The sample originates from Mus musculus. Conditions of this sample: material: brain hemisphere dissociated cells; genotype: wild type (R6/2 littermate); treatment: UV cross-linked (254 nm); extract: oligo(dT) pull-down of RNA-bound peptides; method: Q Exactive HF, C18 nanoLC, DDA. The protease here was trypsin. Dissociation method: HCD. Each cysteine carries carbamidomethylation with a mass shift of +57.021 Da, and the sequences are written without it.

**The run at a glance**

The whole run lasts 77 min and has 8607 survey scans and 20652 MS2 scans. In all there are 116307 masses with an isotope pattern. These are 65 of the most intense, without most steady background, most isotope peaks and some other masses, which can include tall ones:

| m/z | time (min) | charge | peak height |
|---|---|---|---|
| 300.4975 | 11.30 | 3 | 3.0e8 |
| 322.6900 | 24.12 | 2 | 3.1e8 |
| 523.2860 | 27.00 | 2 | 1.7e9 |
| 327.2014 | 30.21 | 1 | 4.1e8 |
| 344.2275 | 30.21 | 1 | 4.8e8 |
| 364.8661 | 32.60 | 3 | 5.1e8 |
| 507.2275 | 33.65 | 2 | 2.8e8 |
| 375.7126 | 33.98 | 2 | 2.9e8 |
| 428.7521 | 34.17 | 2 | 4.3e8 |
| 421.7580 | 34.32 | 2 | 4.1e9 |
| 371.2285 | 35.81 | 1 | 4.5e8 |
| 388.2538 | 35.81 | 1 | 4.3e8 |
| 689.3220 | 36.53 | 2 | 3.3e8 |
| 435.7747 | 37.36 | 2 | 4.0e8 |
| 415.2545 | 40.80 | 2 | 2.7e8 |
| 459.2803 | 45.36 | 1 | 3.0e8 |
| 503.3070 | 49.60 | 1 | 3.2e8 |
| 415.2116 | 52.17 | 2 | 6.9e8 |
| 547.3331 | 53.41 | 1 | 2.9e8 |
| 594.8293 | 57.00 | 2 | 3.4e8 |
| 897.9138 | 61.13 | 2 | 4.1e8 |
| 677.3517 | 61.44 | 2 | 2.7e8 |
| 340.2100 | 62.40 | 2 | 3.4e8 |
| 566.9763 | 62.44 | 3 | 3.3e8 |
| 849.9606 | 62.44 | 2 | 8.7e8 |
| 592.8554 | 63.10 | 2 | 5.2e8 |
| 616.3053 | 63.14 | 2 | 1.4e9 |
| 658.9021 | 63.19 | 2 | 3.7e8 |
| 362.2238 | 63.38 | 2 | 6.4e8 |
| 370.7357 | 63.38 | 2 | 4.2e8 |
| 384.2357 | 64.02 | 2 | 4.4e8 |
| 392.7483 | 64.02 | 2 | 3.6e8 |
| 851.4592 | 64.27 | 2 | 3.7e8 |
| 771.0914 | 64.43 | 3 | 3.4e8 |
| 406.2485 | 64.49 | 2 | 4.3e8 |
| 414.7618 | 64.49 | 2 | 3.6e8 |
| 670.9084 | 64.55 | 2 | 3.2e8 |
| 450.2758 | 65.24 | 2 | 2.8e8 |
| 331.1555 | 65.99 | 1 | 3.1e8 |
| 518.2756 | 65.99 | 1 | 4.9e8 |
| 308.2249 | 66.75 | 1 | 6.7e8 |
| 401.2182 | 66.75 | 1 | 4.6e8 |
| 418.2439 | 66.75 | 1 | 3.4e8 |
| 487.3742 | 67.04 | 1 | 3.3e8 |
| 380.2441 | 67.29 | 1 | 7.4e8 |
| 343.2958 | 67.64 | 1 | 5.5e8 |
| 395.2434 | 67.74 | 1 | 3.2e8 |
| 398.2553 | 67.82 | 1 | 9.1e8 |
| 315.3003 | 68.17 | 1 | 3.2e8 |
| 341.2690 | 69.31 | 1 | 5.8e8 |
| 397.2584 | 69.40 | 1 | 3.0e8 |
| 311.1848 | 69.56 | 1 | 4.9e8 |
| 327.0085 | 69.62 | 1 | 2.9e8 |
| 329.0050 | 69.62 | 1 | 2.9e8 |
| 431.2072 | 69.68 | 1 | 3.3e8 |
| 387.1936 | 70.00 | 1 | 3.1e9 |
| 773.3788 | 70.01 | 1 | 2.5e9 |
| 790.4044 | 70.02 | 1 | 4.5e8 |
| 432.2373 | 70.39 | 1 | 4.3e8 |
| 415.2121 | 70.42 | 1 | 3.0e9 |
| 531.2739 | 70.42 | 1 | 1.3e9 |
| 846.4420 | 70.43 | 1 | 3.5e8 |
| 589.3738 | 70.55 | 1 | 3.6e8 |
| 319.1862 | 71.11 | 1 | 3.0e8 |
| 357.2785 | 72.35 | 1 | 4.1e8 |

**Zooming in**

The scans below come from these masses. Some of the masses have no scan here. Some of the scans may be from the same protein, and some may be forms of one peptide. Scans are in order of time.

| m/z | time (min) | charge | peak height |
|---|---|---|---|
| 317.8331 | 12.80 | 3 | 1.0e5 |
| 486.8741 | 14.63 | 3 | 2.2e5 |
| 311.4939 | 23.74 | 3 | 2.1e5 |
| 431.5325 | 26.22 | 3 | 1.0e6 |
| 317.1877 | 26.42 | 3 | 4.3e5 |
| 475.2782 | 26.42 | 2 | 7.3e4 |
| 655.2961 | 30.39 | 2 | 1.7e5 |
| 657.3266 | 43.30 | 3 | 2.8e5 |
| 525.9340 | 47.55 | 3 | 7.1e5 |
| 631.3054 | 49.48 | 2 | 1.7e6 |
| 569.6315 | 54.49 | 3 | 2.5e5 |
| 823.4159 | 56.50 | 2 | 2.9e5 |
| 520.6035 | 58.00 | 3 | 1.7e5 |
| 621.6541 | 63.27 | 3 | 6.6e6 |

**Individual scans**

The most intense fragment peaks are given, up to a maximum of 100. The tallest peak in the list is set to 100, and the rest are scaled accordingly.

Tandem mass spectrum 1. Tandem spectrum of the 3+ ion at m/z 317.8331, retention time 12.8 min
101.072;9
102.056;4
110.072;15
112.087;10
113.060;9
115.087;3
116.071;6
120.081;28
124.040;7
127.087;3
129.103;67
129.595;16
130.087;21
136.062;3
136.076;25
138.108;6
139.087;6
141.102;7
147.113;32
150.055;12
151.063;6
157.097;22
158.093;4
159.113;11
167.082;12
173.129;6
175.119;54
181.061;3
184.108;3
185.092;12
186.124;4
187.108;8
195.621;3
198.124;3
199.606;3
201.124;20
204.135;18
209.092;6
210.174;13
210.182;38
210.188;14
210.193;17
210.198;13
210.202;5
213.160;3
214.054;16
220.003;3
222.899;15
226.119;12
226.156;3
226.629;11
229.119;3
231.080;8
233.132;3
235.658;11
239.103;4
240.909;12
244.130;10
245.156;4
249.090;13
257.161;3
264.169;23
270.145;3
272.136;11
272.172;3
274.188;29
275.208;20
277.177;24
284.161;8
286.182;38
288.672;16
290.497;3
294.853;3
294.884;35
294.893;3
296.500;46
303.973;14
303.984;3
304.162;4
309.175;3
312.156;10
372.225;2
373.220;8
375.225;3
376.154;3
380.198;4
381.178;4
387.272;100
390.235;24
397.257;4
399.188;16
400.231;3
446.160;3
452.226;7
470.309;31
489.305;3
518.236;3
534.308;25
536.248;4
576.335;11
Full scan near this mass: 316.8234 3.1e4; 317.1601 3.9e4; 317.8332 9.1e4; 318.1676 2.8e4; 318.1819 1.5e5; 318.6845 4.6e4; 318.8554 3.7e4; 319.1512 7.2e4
Top candidate: M[+15.9949]DLSVDKK (highly likely)
Source protein: Trinucleotide repeat-containing gene 6B protein (Tnrc6b, Q8BKI2)
Matched peaks:
| m/z | ion |
|---|---|
| 129.103 | y1-H2O |
| 129.595 | y2-NH3++ |
| 130.087 | y1-NH3 |
| 138.108 | y2++ |
| 147.113 | y1 |
| 187.108 | y3-NH3++ |
| 195.621 | y3++ |
| 245.156 | y4++ |
| 275.208 | y2 |
| 288.672 | y5++ |
| 296.500 | precursor-CH4SO+++ |
| 312.156 | precursor-NH3+++ |
| 372.225 | y3-H2O |
| 376.154 | b3 |
| 390.235 | y3 |
| 399.188 | b4-CH4SO |
| 489.305 | y4 |
| 576.335 | y5 |

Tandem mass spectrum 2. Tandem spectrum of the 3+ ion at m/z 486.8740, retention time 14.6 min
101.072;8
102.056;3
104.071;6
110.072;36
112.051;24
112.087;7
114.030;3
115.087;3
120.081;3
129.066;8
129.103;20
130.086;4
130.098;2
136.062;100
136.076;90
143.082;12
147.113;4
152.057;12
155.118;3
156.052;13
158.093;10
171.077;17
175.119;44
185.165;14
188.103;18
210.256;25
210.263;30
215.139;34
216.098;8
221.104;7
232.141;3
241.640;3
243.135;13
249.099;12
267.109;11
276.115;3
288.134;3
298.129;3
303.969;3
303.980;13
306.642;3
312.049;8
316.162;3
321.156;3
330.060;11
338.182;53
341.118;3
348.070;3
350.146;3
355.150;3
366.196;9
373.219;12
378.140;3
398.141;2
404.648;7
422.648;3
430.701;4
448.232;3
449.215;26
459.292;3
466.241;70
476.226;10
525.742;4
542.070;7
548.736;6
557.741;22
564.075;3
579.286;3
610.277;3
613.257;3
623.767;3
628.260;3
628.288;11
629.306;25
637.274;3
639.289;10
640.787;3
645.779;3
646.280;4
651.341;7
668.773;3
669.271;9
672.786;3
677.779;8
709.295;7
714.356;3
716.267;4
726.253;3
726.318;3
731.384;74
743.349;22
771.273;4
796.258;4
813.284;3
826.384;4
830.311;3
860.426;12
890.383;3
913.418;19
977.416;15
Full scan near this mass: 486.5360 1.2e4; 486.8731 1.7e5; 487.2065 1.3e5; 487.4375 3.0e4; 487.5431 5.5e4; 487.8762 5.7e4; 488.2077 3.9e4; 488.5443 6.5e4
Top candidate: NTEHSM[+15.9949]NYQYR (almost certain)
Source protein: Interleukin enhancer-binding factor 3 (Ilf3, Q9Z1X4)
Matched peaks:
| m/z | ion |
|---|---|
| 101.072 | imm. Q |
| 102.056 | imm. E |
| 110.072 | imm. H |
| 112.087 | imm. R-NH3 |
| 136.076 | imm. Y |
| 158.093 | y1-NH3 |
| 175.119 | y1 |
| 188.103 | a2 |
| 216.098 | b2 |
| 276.115 | b5-H2O++ |
| 306.642 | y4-NH3++ |
| 321.156 | y2-NH3 |
| 338.182 | y2 |
| 448.232 | y3-H2O |
| 449.215 | y3-NH3 |
| 466.241 | y3 |
| 525.742 | y8-CH4SO++ |
| 548.736 | y8-H2O++ |
| 557.741 | y8++ |
| 613.257 | y9-H2O++ |
| 629.306 | y4 |
| 640.787 | y10-CH4SO++ |
| 672.786 | y10++ |
| 716.267 | b6 |
| 726.318 | y5-NH3 |
| 743.349 | y5 |
| 813.284 | b7-NH3 |
| 826.384 | y6-CH4SO |
| 830.311 | b7 |
| 890.383 | y6 |
| 913.418 | y7-CH4SO |
| 977.416 | y7 |

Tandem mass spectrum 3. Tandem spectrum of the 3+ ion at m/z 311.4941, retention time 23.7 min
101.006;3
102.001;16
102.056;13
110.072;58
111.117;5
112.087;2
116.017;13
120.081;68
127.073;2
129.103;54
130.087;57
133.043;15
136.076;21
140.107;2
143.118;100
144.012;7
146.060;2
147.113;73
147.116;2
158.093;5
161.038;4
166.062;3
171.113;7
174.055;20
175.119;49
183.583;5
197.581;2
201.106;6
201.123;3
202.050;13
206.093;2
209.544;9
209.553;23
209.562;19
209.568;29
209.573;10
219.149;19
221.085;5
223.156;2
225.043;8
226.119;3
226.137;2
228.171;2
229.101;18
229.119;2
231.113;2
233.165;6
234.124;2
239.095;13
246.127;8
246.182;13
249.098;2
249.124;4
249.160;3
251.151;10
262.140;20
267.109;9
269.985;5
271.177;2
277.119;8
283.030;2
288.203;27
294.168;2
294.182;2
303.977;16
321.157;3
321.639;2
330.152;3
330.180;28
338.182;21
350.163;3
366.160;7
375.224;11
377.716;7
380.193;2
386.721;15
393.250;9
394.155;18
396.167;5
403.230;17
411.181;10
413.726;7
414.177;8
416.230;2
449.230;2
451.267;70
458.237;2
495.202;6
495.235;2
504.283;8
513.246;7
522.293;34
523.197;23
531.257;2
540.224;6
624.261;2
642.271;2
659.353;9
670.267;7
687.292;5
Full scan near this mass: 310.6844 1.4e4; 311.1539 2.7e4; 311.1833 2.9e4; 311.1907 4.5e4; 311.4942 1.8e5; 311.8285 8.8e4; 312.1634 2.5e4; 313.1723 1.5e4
Top candidate: CLHEFVK (almost certain)
Source protein: Endophilin-B2 (Sh3glb2, Q8R3V5)
Matched peaks:
| m/z | ion |
|---|---|
| 102.056 | imm. E |
| 110.072 | imm. H |
| 120.081 | imm. F |
| 129.103 | y1-H2O |
| 130.087 | y1-NH3 |
| 133.043 | a1 |
| 147.113 | y1 |
| 206.093 | b3++ |
| 228.171 | y2-H2O |
| 246.127 | a2 |
| 246.182 | y2 |
| 330.180 | y5++ |
| 377.716 | y6-H2O++ |
| 380.193 | int LHE |
| 386.721 | y6++ |
| 393.250 | y3 |
| 396.167 | int HEF-H2O |
| 411.181 | b3 |
| 414.177 | int HEF |
| 504.283 | y4-H2O |
| 513.246 | int HEFV |
| 522.293 | y4 |
| 540.224 | b4 |
| 659.353 | y5 |
| 687.292 | b5 |

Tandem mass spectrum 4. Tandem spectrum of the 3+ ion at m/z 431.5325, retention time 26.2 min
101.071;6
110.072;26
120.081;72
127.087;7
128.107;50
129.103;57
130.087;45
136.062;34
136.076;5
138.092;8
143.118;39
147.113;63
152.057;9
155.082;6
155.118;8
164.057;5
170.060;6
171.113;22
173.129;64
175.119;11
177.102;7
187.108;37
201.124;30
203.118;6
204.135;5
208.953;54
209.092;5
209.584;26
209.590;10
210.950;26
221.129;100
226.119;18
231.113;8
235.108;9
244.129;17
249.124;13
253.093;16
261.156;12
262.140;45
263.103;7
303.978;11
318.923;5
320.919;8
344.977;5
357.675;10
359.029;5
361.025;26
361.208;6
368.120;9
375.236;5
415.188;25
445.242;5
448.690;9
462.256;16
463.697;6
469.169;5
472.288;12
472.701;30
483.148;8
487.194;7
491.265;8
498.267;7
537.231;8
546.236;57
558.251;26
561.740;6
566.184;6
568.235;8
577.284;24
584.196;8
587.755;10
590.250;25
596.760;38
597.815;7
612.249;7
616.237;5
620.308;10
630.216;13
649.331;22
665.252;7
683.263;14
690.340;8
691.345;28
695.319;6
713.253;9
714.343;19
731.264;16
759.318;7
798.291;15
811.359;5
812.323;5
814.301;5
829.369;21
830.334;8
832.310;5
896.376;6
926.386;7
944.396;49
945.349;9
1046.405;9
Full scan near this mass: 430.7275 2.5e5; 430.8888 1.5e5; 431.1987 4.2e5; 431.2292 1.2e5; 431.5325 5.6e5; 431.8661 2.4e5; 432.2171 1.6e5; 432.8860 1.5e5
Top candidate: IGPEHFTCM[+15.9949]GK (almost certain)
Source protein: DNA topoisomerase 3-beta-1 (Top3b, Q9Z321)
Matched peaks:
| m/z | ion |
|---|---|
| 110.072 | imm. H |
| 120.081 | imm. F |
| 129.103 | y1-H2O |
| 130.087 | y1-NH3 |
| 143.118 | a2 |
| 147.113 | y1 |
| 171.113 | b2 |
| 187.108 | y2-NH3 |
| 204.135 | y2 |
| 448.690 | y7++ |
| 558.251 | y10-CH4SO++ |
| 561.740 | y9++ |
| 590.250 | y10++ |
| 612.249 | y5 |
| 695.319 | y6-CH4SO |
| 759.318 | y6 |
| 896.376 | y7 |

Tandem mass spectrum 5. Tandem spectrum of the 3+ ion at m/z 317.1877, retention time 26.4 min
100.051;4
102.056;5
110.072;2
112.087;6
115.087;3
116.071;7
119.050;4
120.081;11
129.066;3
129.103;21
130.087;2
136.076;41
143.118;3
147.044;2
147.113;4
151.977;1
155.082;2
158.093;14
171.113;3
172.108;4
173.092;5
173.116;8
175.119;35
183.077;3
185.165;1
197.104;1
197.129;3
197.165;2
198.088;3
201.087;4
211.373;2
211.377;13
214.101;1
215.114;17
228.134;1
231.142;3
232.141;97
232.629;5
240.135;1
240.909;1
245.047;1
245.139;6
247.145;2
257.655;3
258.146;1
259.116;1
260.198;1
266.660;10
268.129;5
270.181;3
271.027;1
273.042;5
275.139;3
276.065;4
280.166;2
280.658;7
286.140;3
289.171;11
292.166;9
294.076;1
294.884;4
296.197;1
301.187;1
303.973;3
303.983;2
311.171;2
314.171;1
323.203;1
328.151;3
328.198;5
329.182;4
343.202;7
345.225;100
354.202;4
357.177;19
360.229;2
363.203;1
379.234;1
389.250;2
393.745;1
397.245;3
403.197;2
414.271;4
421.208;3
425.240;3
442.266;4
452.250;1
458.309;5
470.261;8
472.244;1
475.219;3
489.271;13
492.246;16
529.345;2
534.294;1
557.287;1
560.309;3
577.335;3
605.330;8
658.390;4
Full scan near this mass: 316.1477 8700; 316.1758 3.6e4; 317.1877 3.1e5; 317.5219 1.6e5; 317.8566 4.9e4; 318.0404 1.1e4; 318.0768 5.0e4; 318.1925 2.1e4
Top candidate: YKEALLGR (almost certain)
Source protein: Rho GDP-dissociation inhibitor 1 (Arhgdia, Q99PT1)
Matched peaks:
| m/z | ion |
|---|---|
| 102.056 | imm. E |
| 112.087 | imm. R-NH3 |
| 136.076 | imm. Y |
| 143.118 | int LG-CO |
| 158.093 | y1-NH3 |
| 171.113 | int LG |
| 173.092 | int EA-CO |
| 173.116 | y3++ |
| 175.119 | y1 |
| 183.077 | int EA-H2O |
| 201.087 | int EA |
| 215.114 | y2-NH3 |
| 232.141 | y2 |
| 240.135 | int KE-H2O |
| 258.146 | int KE |
| 275.139 | b2-NH3 |
| 292.166 | b2 |
| 311.171 | int KEA-H2O |
| 314.171 | int EAL |
| 328.198 | y3-NH3 |
| 329.182 | int KEA |
| 345.225 | y3 |
| 393.745 | y7++ |
| 403.197 | b3-H2O |
| 421.208 | b3 |
| 442.266 | int KEAL |
| 458.309 | y4 |
| 475.219 | b4-NH3 |
| 492.246 | b4 |
| 529.345 | y5 |
| 577.335 | a5 |
| 605.330 | b5 |
| 658.390 | y6 |

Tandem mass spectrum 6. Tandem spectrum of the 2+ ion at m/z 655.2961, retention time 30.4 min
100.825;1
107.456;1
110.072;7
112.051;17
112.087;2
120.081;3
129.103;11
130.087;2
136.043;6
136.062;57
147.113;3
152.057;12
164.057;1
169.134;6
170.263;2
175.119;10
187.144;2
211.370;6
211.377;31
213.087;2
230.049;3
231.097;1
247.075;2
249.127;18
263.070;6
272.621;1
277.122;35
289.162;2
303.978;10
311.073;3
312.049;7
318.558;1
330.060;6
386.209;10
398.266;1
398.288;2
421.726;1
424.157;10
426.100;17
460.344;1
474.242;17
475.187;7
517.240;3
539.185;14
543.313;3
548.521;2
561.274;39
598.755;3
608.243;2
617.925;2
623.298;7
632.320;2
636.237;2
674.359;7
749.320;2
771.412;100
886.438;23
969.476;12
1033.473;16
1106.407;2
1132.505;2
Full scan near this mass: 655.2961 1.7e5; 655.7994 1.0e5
Top candidate: LM[+31.9898]M[+15.9949]DPLSGQNR (highly likely)
Source protein: Heterogeneous nuclear ribonucleoprotein Q (Hnrnpr, Q8VHM5)
Matched peaks:
| m/z | ion |
|---|---|
| 112.087 | imm. R-NH3 |
| 175.119 | y1 |
| 213.087 | int DP |
| 249.127 | a2 |
| 263.070 | int M[+15.9949]D |
| 277.122 | b2 |
| 289.162 | y2 |
| 311.073 | int M[+31.9898]M[+15.9949] |
| 386.209 | y7++ |
| 424.157 | b3 |
| 426.100 | int M[+31.9898]M[+15.9949]D |
| 474.242 | y4 |
| 475.187 | b4-CH4SO |
| 517.240 | y9++ |
| 539.185 | b4 |
| 561.274 | y5 |
| 598.755 | y10++ |
| 608.243 | a5 |
| 623.298 | precursor-CH4SO++ |
| 636.237 | b5 |
| 674.359 | y6 |
| 749.320 | b6 |
| 771.412 | y7 |
| 886.438 | y8 |
| 969.476 | y9-CH4SO |
| 1033.473 | y9 |
| 1132.505 | y10-CH4SO |

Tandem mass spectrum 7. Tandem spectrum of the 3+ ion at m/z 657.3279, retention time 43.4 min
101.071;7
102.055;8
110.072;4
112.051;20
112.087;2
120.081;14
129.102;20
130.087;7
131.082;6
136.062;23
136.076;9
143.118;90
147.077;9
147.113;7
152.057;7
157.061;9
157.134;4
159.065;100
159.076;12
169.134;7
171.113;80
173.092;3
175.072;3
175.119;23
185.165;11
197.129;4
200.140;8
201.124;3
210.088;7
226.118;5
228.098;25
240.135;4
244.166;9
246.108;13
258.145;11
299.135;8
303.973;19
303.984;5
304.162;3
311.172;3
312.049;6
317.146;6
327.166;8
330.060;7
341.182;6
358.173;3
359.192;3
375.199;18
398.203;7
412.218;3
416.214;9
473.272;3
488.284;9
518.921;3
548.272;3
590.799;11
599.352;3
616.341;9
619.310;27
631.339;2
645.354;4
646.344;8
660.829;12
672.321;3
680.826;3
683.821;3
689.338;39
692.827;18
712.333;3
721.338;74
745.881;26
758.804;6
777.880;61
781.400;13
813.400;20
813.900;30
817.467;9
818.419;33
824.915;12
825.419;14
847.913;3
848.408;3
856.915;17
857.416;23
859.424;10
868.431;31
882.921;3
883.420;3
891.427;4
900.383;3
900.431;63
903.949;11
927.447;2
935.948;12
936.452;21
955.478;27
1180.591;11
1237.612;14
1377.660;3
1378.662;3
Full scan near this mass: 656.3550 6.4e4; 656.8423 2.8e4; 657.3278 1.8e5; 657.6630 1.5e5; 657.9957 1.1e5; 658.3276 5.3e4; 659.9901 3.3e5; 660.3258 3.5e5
Top candidate: VASSALGM[+15.9949]GPQHAMQIAER (almost certain)
Source protein: DNA topoisomerase 3-beta-1 (Top3b, Q9Z321)
Matched peaks:
| m/z | ion |
|---|---|
| 101.071 | imm. Q |
| 102.055 | imm. E |
| 110.072 | imm. H |
| 112.087 | imm. R-NH3 |
| 131.082 | int AS-CO |
| 143.118 | a2 |
| 147.077 | int SS-CO |
| 157.061 | int SS-H2O |
| 159.076 | int AS |
| 171.113 | b2 |
| 175.072 | int SS |
| 175.119 | y1 |
| 226.118 | int PQ |
| 228.098 | int ASS-H2O |
| 240.135 | b3-H2O |
| 246.108 | int ASS |
| 258.145 | b3 |
| 304.162 | y2 |
| 317.146 | int ASSA |
| 327.166 | b4-H2O |
| 358.173 | y3-NH3 |
| 359.192 | int SSAL |
| 375.199 | y3 |
| 398.203 | b5-H2O |
| 416.214 | b5 |
| 488.284 | y4 |
| 590.799 | y10++ |
| 616.341 | y5 |
| 619.310 | y11++ |
| 660.829 | y12-CH4SO++ |
| 683.821 | y12-H2O++ |
| 689.338 | y13-CH4SO++ |
| 692.827 | y12++ |
| 712.333 | y13-H2O++ |
| 721.338 | y13++ |
| 745.881 | y14-CH4SO++ |
| 777.880 | y14++ |
| 781.400 | y15-CH4SO++ |
| 813.400 | y15++ |
| 813.900 | y15++ isotope |
| 818.419 | y7 |
| 824.915 | y16-CH4SO++ |
| 825.419 | y16-CH4SO++ isotope |
| 847.913 | y16-H2O++ |
| 848.408 | y16-NH3++ |
| 856.915 | y16++ |
| 857.416 | y16++ isotope |
| 868.431 | y17-CH4SO++ |
| 891.427 | y17-H2O++ |
| 900.431 | y17++ |
| 903.949 | y18-CH4SO++ |
| 935.948 | y18++ |
| 936.452 | y18++ isotope |
| 955.478 | y8 |
| 1180.591 | y10 |
| 1237.612 | y11 |

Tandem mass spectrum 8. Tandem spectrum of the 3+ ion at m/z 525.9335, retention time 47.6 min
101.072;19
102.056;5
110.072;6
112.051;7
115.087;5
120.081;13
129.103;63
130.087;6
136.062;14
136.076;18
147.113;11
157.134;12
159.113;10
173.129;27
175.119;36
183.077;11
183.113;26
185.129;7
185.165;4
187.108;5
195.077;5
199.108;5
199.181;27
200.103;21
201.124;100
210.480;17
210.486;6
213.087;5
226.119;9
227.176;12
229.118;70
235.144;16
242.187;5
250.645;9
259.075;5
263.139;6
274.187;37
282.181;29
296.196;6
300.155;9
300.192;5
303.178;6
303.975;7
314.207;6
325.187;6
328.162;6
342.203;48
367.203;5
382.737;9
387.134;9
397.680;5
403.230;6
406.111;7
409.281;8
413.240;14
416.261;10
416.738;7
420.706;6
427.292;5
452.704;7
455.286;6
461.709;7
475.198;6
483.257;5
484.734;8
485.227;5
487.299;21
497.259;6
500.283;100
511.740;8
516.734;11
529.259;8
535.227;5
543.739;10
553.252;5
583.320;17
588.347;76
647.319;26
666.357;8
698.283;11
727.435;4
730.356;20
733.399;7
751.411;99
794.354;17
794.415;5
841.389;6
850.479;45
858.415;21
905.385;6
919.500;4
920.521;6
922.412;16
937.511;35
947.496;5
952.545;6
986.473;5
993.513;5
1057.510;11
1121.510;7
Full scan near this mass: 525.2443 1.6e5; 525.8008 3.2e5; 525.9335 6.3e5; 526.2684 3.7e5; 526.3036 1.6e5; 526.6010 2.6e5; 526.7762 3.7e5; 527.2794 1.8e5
Top candidate: LDLIAQQM[+15.9949]M[+15.9949]PEVR (almost certain)
Source protein: V-type proton ATPase subunit E 1 (Atp6v1e1, P50518)
Matched peaks:
| m/z | ion |
|---|---|
| 101.072 | imm. Q |
| 102.056 | imm. E |
| 175.119 | y1 |
| 201.124 | a2 |
| 229.118 | b2 |
| 250.645 | y4++ |
| 274.187 | y2 |
| 314.207 | a3 |
| 328.162 | int AQQ |
| 342.203 | b3 |
| 397.680 | y6++ |
| 403.230 | y3 |
| 413.240 | int DLIA |
| 427.292 | a4 |
| 452.704 | y7-H2O++ |
| 455.286 | b4 |
| 461.709 | y7++ |
| 475.198 | int AQQM[+15.9949] |
| 483.257 | y4-NH3 |
| 500.283 | y4 |
| 516.734 | y8-H2O++ |
| 583.320 | y5-CH4SO |
| 647.319 | y5 |
| 730.356 | y6-CH4SO |
| 794.354 | y6 |
| 858.415 | y7-CH4SO |
| 905.385 | y7-NH3 |
| 922.412 | y7 |
| 986.473 | y8-CH4SO |
| 1057.510 | y9-CH4SO |
| 1121.510 | y9 |

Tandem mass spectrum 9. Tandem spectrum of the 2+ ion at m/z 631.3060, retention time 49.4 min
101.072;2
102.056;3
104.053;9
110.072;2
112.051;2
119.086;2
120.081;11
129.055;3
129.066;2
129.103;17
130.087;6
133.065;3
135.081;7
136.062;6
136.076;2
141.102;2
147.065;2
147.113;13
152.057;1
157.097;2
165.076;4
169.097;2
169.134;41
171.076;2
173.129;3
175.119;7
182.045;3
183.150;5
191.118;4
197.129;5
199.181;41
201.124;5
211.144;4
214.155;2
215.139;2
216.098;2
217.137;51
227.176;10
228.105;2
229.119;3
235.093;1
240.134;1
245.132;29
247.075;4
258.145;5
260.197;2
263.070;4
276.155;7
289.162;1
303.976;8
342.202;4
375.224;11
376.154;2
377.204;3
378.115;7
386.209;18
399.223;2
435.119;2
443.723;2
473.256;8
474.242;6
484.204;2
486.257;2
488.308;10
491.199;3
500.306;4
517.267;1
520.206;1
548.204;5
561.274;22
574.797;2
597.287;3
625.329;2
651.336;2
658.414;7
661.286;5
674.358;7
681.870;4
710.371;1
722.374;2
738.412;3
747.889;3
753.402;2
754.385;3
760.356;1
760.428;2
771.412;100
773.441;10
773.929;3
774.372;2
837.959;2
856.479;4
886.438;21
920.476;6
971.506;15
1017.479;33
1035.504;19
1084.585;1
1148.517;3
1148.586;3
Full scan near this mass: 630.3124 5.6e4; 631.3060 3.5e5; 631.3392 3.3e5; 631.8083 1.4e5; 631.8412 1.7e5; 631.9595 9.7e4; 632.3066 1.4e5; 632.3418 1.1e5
Compared with scan 6, the neutral mass is about 47.98 Da lighter. Shared peaks include scan 6's y1, y2, y4, y5, y6, y7, y7++ and y8. Shifted by that mass: scan 6's b4 to 491.199.
Top candidate: LMMDPLSGQNR (almost certain)
Source protein: Heterogeneous nuclear ribonucleoprotein Q (Hnrnpr, Q8VHM5)
Matched peaks:
| m/z | ion |
|---|---|
| 101.072 | imm. Q |
| 104.053 | imm. M |
| 173.129 | int LS-CO |
| 175.119 | y1 |
| 183.150 | int PL-CO |
| 201.124 | int LS |
| 211.144 | int PL |
| 217.137 | a2 |
| 240.134 | int LSG-H2O |
| 245.132 | b2 |
| 247.075 | int MD |
| 258.145 | int LSG |
| 289.162 | y2 |
| 377.204 | y7-H2O++ |
| 378.115 | int MMD |
| 386.209 | y7++ |
| 443.723 | y8++ |
| 474.242 | y4 |
| 491.199 | b4 |
| 561.274 | y5 |
| 674.358 | y6 |
| 753.402 | y7-H2O |
| 754.385 | y7-NH3 |
| 771.412 | y7 |
| 886.438 | y8 |
| 1017.479 | y9 |
| 1148.517 | y10 |
Likely also present: LLDM[+15.9949]DGIIVEK [z=2] - y1 147.113, b2 227.176, y2 276.155, b3 342.202, y3 375.224, y4 488.308, y6 658.414, b6 661.286, y7 773.441, b7 774.372, y8 920.476, y9 1035.504, y10 1148.586

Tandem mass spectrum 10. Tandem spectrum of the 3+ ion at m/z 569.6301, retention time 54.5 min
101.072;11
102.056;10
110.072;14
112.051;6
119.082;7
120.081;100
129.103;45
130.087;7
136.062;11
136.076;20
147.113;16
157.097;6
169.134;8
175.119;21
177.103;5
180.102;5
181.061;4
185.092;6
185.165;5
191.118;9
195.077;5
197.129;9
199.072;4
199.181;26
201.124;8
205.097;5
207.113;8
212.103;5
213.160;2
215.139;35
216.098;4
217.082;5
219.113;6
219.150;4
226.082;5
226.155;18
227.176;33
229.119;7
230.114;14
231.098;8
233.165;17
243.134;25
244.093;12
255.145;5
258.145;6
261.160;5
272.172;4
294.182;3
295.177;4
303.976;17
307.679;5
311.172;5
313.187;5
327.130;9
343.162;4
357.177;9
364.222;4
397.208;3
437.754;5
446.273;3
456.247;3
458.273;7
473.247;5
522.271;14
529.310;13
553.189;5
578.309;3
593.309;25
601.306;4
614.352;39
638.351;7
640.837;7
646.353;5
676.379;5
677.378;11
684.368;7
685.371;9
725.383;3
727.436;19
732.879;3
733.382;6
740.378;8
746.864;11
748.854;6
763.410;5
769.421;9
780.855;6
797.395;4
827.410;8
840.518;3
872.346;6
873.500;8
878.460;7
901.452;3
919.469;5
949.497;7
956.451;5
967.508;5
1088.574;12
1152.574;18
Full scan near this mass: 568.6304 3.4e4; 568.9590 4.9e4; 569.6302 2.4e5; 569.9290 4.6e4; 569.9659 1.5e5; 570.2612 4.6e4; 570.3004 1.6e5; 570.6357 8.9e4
Top candidate: LESPKPVESFASM[+15.9949]LR (almost certain)
Source protein: Small ribosomal subunit protein bS1m (Mrps28, Q9CY16)
Matched peaks:
| m/z | ion |
|---|---|
| 102.056 | imm. E |
| 120.081 | imm. F |
| 175.119 | y1 |
| 215.139 | a2 |
| 243.134 | b2 |
| 295.177 | int SPK-H2O |
| 313.187 | int SPK |
| 458.273 | y4-CH4SO |
| 522.271 | y4 |
| 529.310 | y5-CH4SO |
| 593.309 | y5 |
| 638.351 | int PKPVES |
| 640.837 | y11++ |
| 676.379 | y6-CH4SO |
| 732.879 | y13++ |
| 740.378 | y6 |
| 763.410 | y7-CH4SO |
| 797.395 | y14++ |
| 827.410 | y7 |
| 949.497 | b9-H2O |
| 956.451 | y8 |
| 967.508 | b9 |
| 1088.574 | y10-CH4SO |
| 1152.574 | y10 |

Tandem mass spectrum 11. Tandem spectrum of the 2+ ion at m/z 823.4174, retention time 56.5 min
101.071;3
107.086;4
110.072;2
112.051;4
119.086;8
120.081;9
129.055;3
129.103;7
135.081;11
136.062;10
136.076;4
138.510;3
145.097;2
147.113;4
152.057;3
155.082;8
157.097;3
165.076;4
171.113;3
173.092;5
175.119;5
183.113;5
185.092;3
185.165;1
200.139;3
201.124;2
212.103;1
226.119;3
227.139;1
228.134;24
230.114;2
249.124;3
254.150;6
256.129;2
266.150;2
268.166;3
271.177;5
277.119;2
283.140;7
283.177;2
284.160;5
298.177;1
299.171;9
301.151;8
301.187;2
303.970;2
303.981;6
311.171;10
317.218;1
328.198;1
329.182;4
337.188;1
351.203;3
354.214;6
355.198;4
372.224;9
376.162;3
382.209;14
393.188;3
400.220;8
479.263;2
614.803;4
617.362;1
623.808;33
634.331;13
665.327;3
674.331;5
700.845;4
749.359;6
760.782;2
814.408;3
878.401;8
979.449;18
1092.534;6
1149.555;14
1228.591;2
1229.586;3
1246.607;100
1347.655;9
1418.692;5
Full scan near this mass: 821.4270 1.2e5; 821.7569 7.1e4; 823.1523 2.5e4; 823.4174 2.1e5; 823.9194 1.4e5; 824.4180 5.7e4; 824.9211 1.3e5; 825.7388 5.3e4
Top candidate: AGVATPGLTEDQLW[+31.9898]R (highly likely)
Source protein: Sideroflexin-3 (Sfxn3, Q91V61)
Matched peaks:
| m/z | ion |
|---|---|
| 101.071 | a2 |
| 129.103 | int GV-CO |
| 145.097 | int AT-CO |
| 155.082 | int PG |
| 157.097 | int GV |
| 171.113 | int VA |
| 173.092 | int AT |
| 175.119 | y1 |
| 200.139 | a3 |
| 228.134 | b3 |
| 256.129 | int TPG |
| 268.166 | int PGL |
| 271.177 | a4 |
| 299.171 | b4 |
| 329.182 | int GVAT |
| 372.224 | a5 |
| 376.162 | y2-NH3 |
| 382.209 | b5-H2O |
| 393.188 | y2 |
| 400.220 | b5 |
| 479.263 | b6-H2O |
| 614.803 | y10-H2O++ |
| 623.808 | y10++ |
| 634.331 | y4 |
| 665.327 | y11-H2O++ |
| 674.331 | y11++ |
| 700.845 | y12-H2O++ |
| 749.359 | y5 |
| 814.408 | precursor-H2O++ |
| 878.401 | y6 |
| 979.449 | y7 |
| 1092.534 | y8 |
| 1149.555 | y9 |
| 1228.591 | y10-H2O |
| 1229.586 | y10-NH3 |
| 1246.607 | y10 |
| 1347.655 | y11 |
| 1418.692 | y12 |

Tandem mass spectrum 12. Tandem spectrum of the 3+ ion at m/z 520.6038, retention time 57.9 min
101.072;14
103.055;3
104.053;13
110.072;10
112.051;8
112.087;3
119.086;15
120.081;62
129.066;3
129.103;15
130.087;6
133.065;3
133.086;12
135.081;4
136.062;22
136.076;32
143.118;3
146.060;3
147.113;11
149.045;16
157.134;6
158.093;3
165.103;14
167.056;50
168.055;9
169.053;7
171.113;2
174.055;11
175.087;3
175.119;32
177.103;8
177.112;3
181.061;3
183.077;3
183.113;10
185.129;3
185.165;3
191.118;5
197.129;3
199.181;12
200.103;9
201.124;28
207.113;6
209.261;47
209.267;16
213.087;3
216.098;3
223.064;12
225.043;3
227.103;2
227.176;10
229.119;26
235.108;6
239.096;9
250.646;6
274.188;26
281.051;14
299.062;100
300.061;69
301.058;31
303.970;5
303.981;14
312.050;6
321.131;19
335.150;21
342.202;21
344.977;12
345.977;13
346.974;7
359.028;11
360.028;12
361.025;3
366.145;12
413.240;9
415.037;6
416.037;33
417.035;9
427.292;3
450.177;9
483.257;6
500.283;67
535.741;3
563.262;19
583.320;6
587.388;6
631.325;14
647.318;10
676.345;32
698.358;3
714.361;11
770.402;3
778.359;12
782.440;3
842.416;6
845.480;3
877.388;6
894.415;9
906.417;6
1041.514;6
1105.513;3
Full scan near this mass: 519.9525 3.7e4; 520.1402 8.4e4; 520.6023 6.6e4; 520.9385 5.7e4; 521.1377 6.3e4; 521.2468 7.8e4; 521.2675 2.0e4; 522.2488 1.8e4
Relative to scan 8, this peptide measures about 15.99 Da lighter. The peaks in common include that scan's b2, b3, y1, y2, y4 and y4++. Moved by the same mass: scan 8's y5 to 631.325, y6 to 778.359, y7 to 906.417, y9 to 1105.513.
Top candidate: LDLIAQQM[+15.9949]MPEVR (more likely than not); or LDLIAQQMM[+15.9949]PEVR (less likely)
Localization is not certain.
Source protein: V-type proton ATPase subunit E 1 (Atp6v1e1, P50518)
Matched peaks, taking the likeliest candidate:
| m/z | ion |
|---|---|
| 101.072 | imm. Q |
| 104.053 | imm. M |
| 112.087 | imm. R-NH3 |
| 158.093 | y1-NH3 |
| 175.119 | y1 |
| 201.124 | a2 |
| 229.119 | b2 |
| 250.646 | y4++ |
| 274.188 | y2 |
| 342.202 | b3 |
| 413.240 | int DLIA |
| 483.257 | y4-NH3 |
| 500.283 | y4 |
| 631.325 | y5 |
| 714.361 | y6-CH4SO |
| 778.359 | y6 |
| 782.440 | b7 |
| 842.416 | y7-CH4SO |
| 906.417 | y7 |
| 1041.514 | y9-CH4SO |
| 1105.513 | y9 |

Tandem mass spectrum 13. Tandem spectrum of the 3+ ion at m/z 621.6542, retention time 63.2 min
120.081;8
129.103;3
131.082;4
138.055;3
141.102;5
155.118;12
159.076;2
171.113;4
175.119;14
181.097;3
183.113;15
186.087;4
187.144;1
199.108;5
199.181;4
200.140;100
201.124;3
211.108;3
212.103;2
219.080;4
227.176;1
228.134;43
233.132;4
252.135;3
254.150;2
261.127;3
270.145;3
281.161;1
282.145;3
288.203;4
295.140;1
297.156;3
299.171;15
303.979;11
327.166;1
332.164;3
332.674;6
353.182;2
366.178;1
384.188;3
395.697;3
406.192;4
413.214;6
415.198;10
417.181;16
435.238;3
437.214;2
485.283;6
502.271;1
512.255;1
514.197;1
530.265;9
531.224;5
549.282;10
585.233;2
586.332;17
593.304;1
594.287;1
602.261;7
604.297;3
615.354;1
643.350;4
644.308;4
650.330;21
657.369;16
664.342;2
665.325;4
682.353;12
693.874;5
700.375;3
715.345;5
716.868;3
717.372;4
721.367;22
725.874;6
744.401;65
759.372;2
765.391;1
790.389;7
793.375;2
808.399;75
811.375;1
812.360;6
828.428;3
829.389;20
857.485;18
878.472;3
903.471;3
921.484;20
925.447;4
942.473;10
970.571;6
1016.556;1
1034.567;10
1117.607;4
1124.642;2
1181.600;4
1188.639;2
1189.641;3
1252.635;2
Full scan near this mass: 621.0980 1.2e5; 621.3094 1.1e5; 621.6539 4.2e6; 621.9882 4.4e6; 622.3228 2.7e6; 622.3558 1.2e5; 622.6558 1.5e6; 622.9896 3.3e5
Top candidate: NIANPTAM[+15.9949]LLSATNM[+15.9949]LR (almost certain)
Source protein: Isocitrate dehydrogenase [NAD] subunit, mitochondrial (Idh3b, Q91VA7)
Matched peaks:
| m/z | ion |
|---|---|
| 131.082 | int SA-CO |
| 159.076 | int SA |
| 171.113 | int PT-CO |
| 175.119 | y1 |
| 181.097 | int PT-H2O |
| 183.113 | int LS-H2O |
| 186.087 | int AN |
| 199.108 | int PT |
| 199.181 | int LL-CO |
| 200.140 | a2 |
| 201.124 | int LS |
| 211.108 | b2-NH3 |
| 212.103 | int NP |
| 219.080 | int AM[+15.9949] |
| 227.176 | int LL |
| 228.134 | b2 |
| 233.132 | int M[+15.9949]L-CO |
| 252.135 | int PTA-H2O |
| 261.127 | int M[+15.9949]L |
| 270.145 | int PTA |
| 281.161 | b3-H2O |
| 282.145 | b3-NH3 |
| 288.203 | y2 |
| 299.171 | b3 |
| 332.164 | int AM[+15.9949]L |
| 384.188 | int ANPT |
| 395.697 | y7-H2O++ |
| 413.214 | b4 |
| 417.181 | int PTAM[+15.9949] |
| 435.238 | y3 |
| 485.283 | y4-CH4SO |
| 530.265 | int PTAM[+15.9949]L |
| 549.282 | y4 |
| 586.332 | y5-CH4SO |
| 593.304 | b6-H2O |
| 594.287 | b6-NH3 |
| 643.350 | int PTAM[+15.9949]LL |
| 650.330 | y5 |
| 657.369 | y6-CH4SO |
| 664.342 | b7-H2O |
| 665.325 | b7-NH3 |
| 682.353 | b7 |
| 693.874 | y13-CH4SO++ |
| 716.868 | y13-H2O++ |
| 717.372 | y13-H2O++ isotope |
| 721.367 | y6 |
| 725.874 | y13++ |
| 744.401 | y7-CH4SO |
| 765.391 | b8-CH4SO |
| 790.389 | y7-H2O |
| 808.399 | y7 |
| 811.375 | b8-H2O |
| 812.360 | b8-NH3 |
| 829.389 | b8 |
| 857.485 | y8-CH4SO |
| 878.472 | b9-CH4SO |
| 903.471 | y8-H2O |
| 921.484 | y8 |
| 925.447 | b9-NH3 |
| 942.473 | b9 |
| 970.571 | y9-CH4SO |
| 1016.556 | y9-H2O |
| 1034.567 | y9 |
| 1117.607 | y10-CH4SO |
| 1181.600 | y10 |
| 1188.639 | y11-CH4SO |
| 1189.641 | y11-CH4SO isotope |
| 1252.635 | y11 |

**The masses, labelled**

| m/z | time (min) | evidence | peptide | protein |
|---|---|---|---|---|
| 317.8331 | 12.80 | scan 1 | M[+15.9949]DLSVDKK | Tnrc6b |
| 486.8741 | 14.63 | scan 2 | NTEHSM[+15.9949]NYQYR | Ilf3 |
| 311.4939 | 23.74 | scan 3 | CLHEFVK | Sh3glb2 |
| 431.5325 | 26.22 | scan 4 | IGPEHFTCM[+15.9949]GK | Top3b |
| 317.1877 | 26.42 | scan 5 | YKEALLGR | Arhgdia |
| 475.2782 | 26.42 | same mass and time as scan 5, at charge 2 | YKEALLGR | Arhgdia |
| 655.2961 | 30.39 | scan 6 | LM[+31.9898]M[+15.9949]DPLSGQNR | Hnrnpr |
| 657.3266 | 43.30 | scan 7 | VASSALGM[+15.9949]GPQHAMQIAER | Top3b |
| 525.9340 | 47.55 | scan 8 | LDLIAQQM[+15.9949]M[+15.9949]PEVR | Atp6v1e1 |
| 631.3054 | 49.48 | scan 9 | LMMDPLSGQNR | Hnrnpr |
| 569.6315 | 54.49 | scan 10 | LESPKPVESFASM[+15.9949]LR | Mrps28 |
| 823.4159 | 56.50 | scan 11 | AGVATPGLTEDQLW[+31.9898]R | Sfxn3 |
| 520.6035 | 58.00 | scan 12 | LDLIAQQM[+15.9949]MPEVR (site uncertain) | Atp6v1e1 |
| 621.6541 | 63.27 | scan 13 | NIANPTAM[+15.9949]LLSATNM[+15.9949]LR | Idh3b |

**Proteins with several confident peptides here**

- Scans 4 and 7: 2 peptides of DNA topoisomerase 3-beta-1 (Top3b, Q9Z321). These scans cover residues 309-327 and 435-445 of its 862 residues.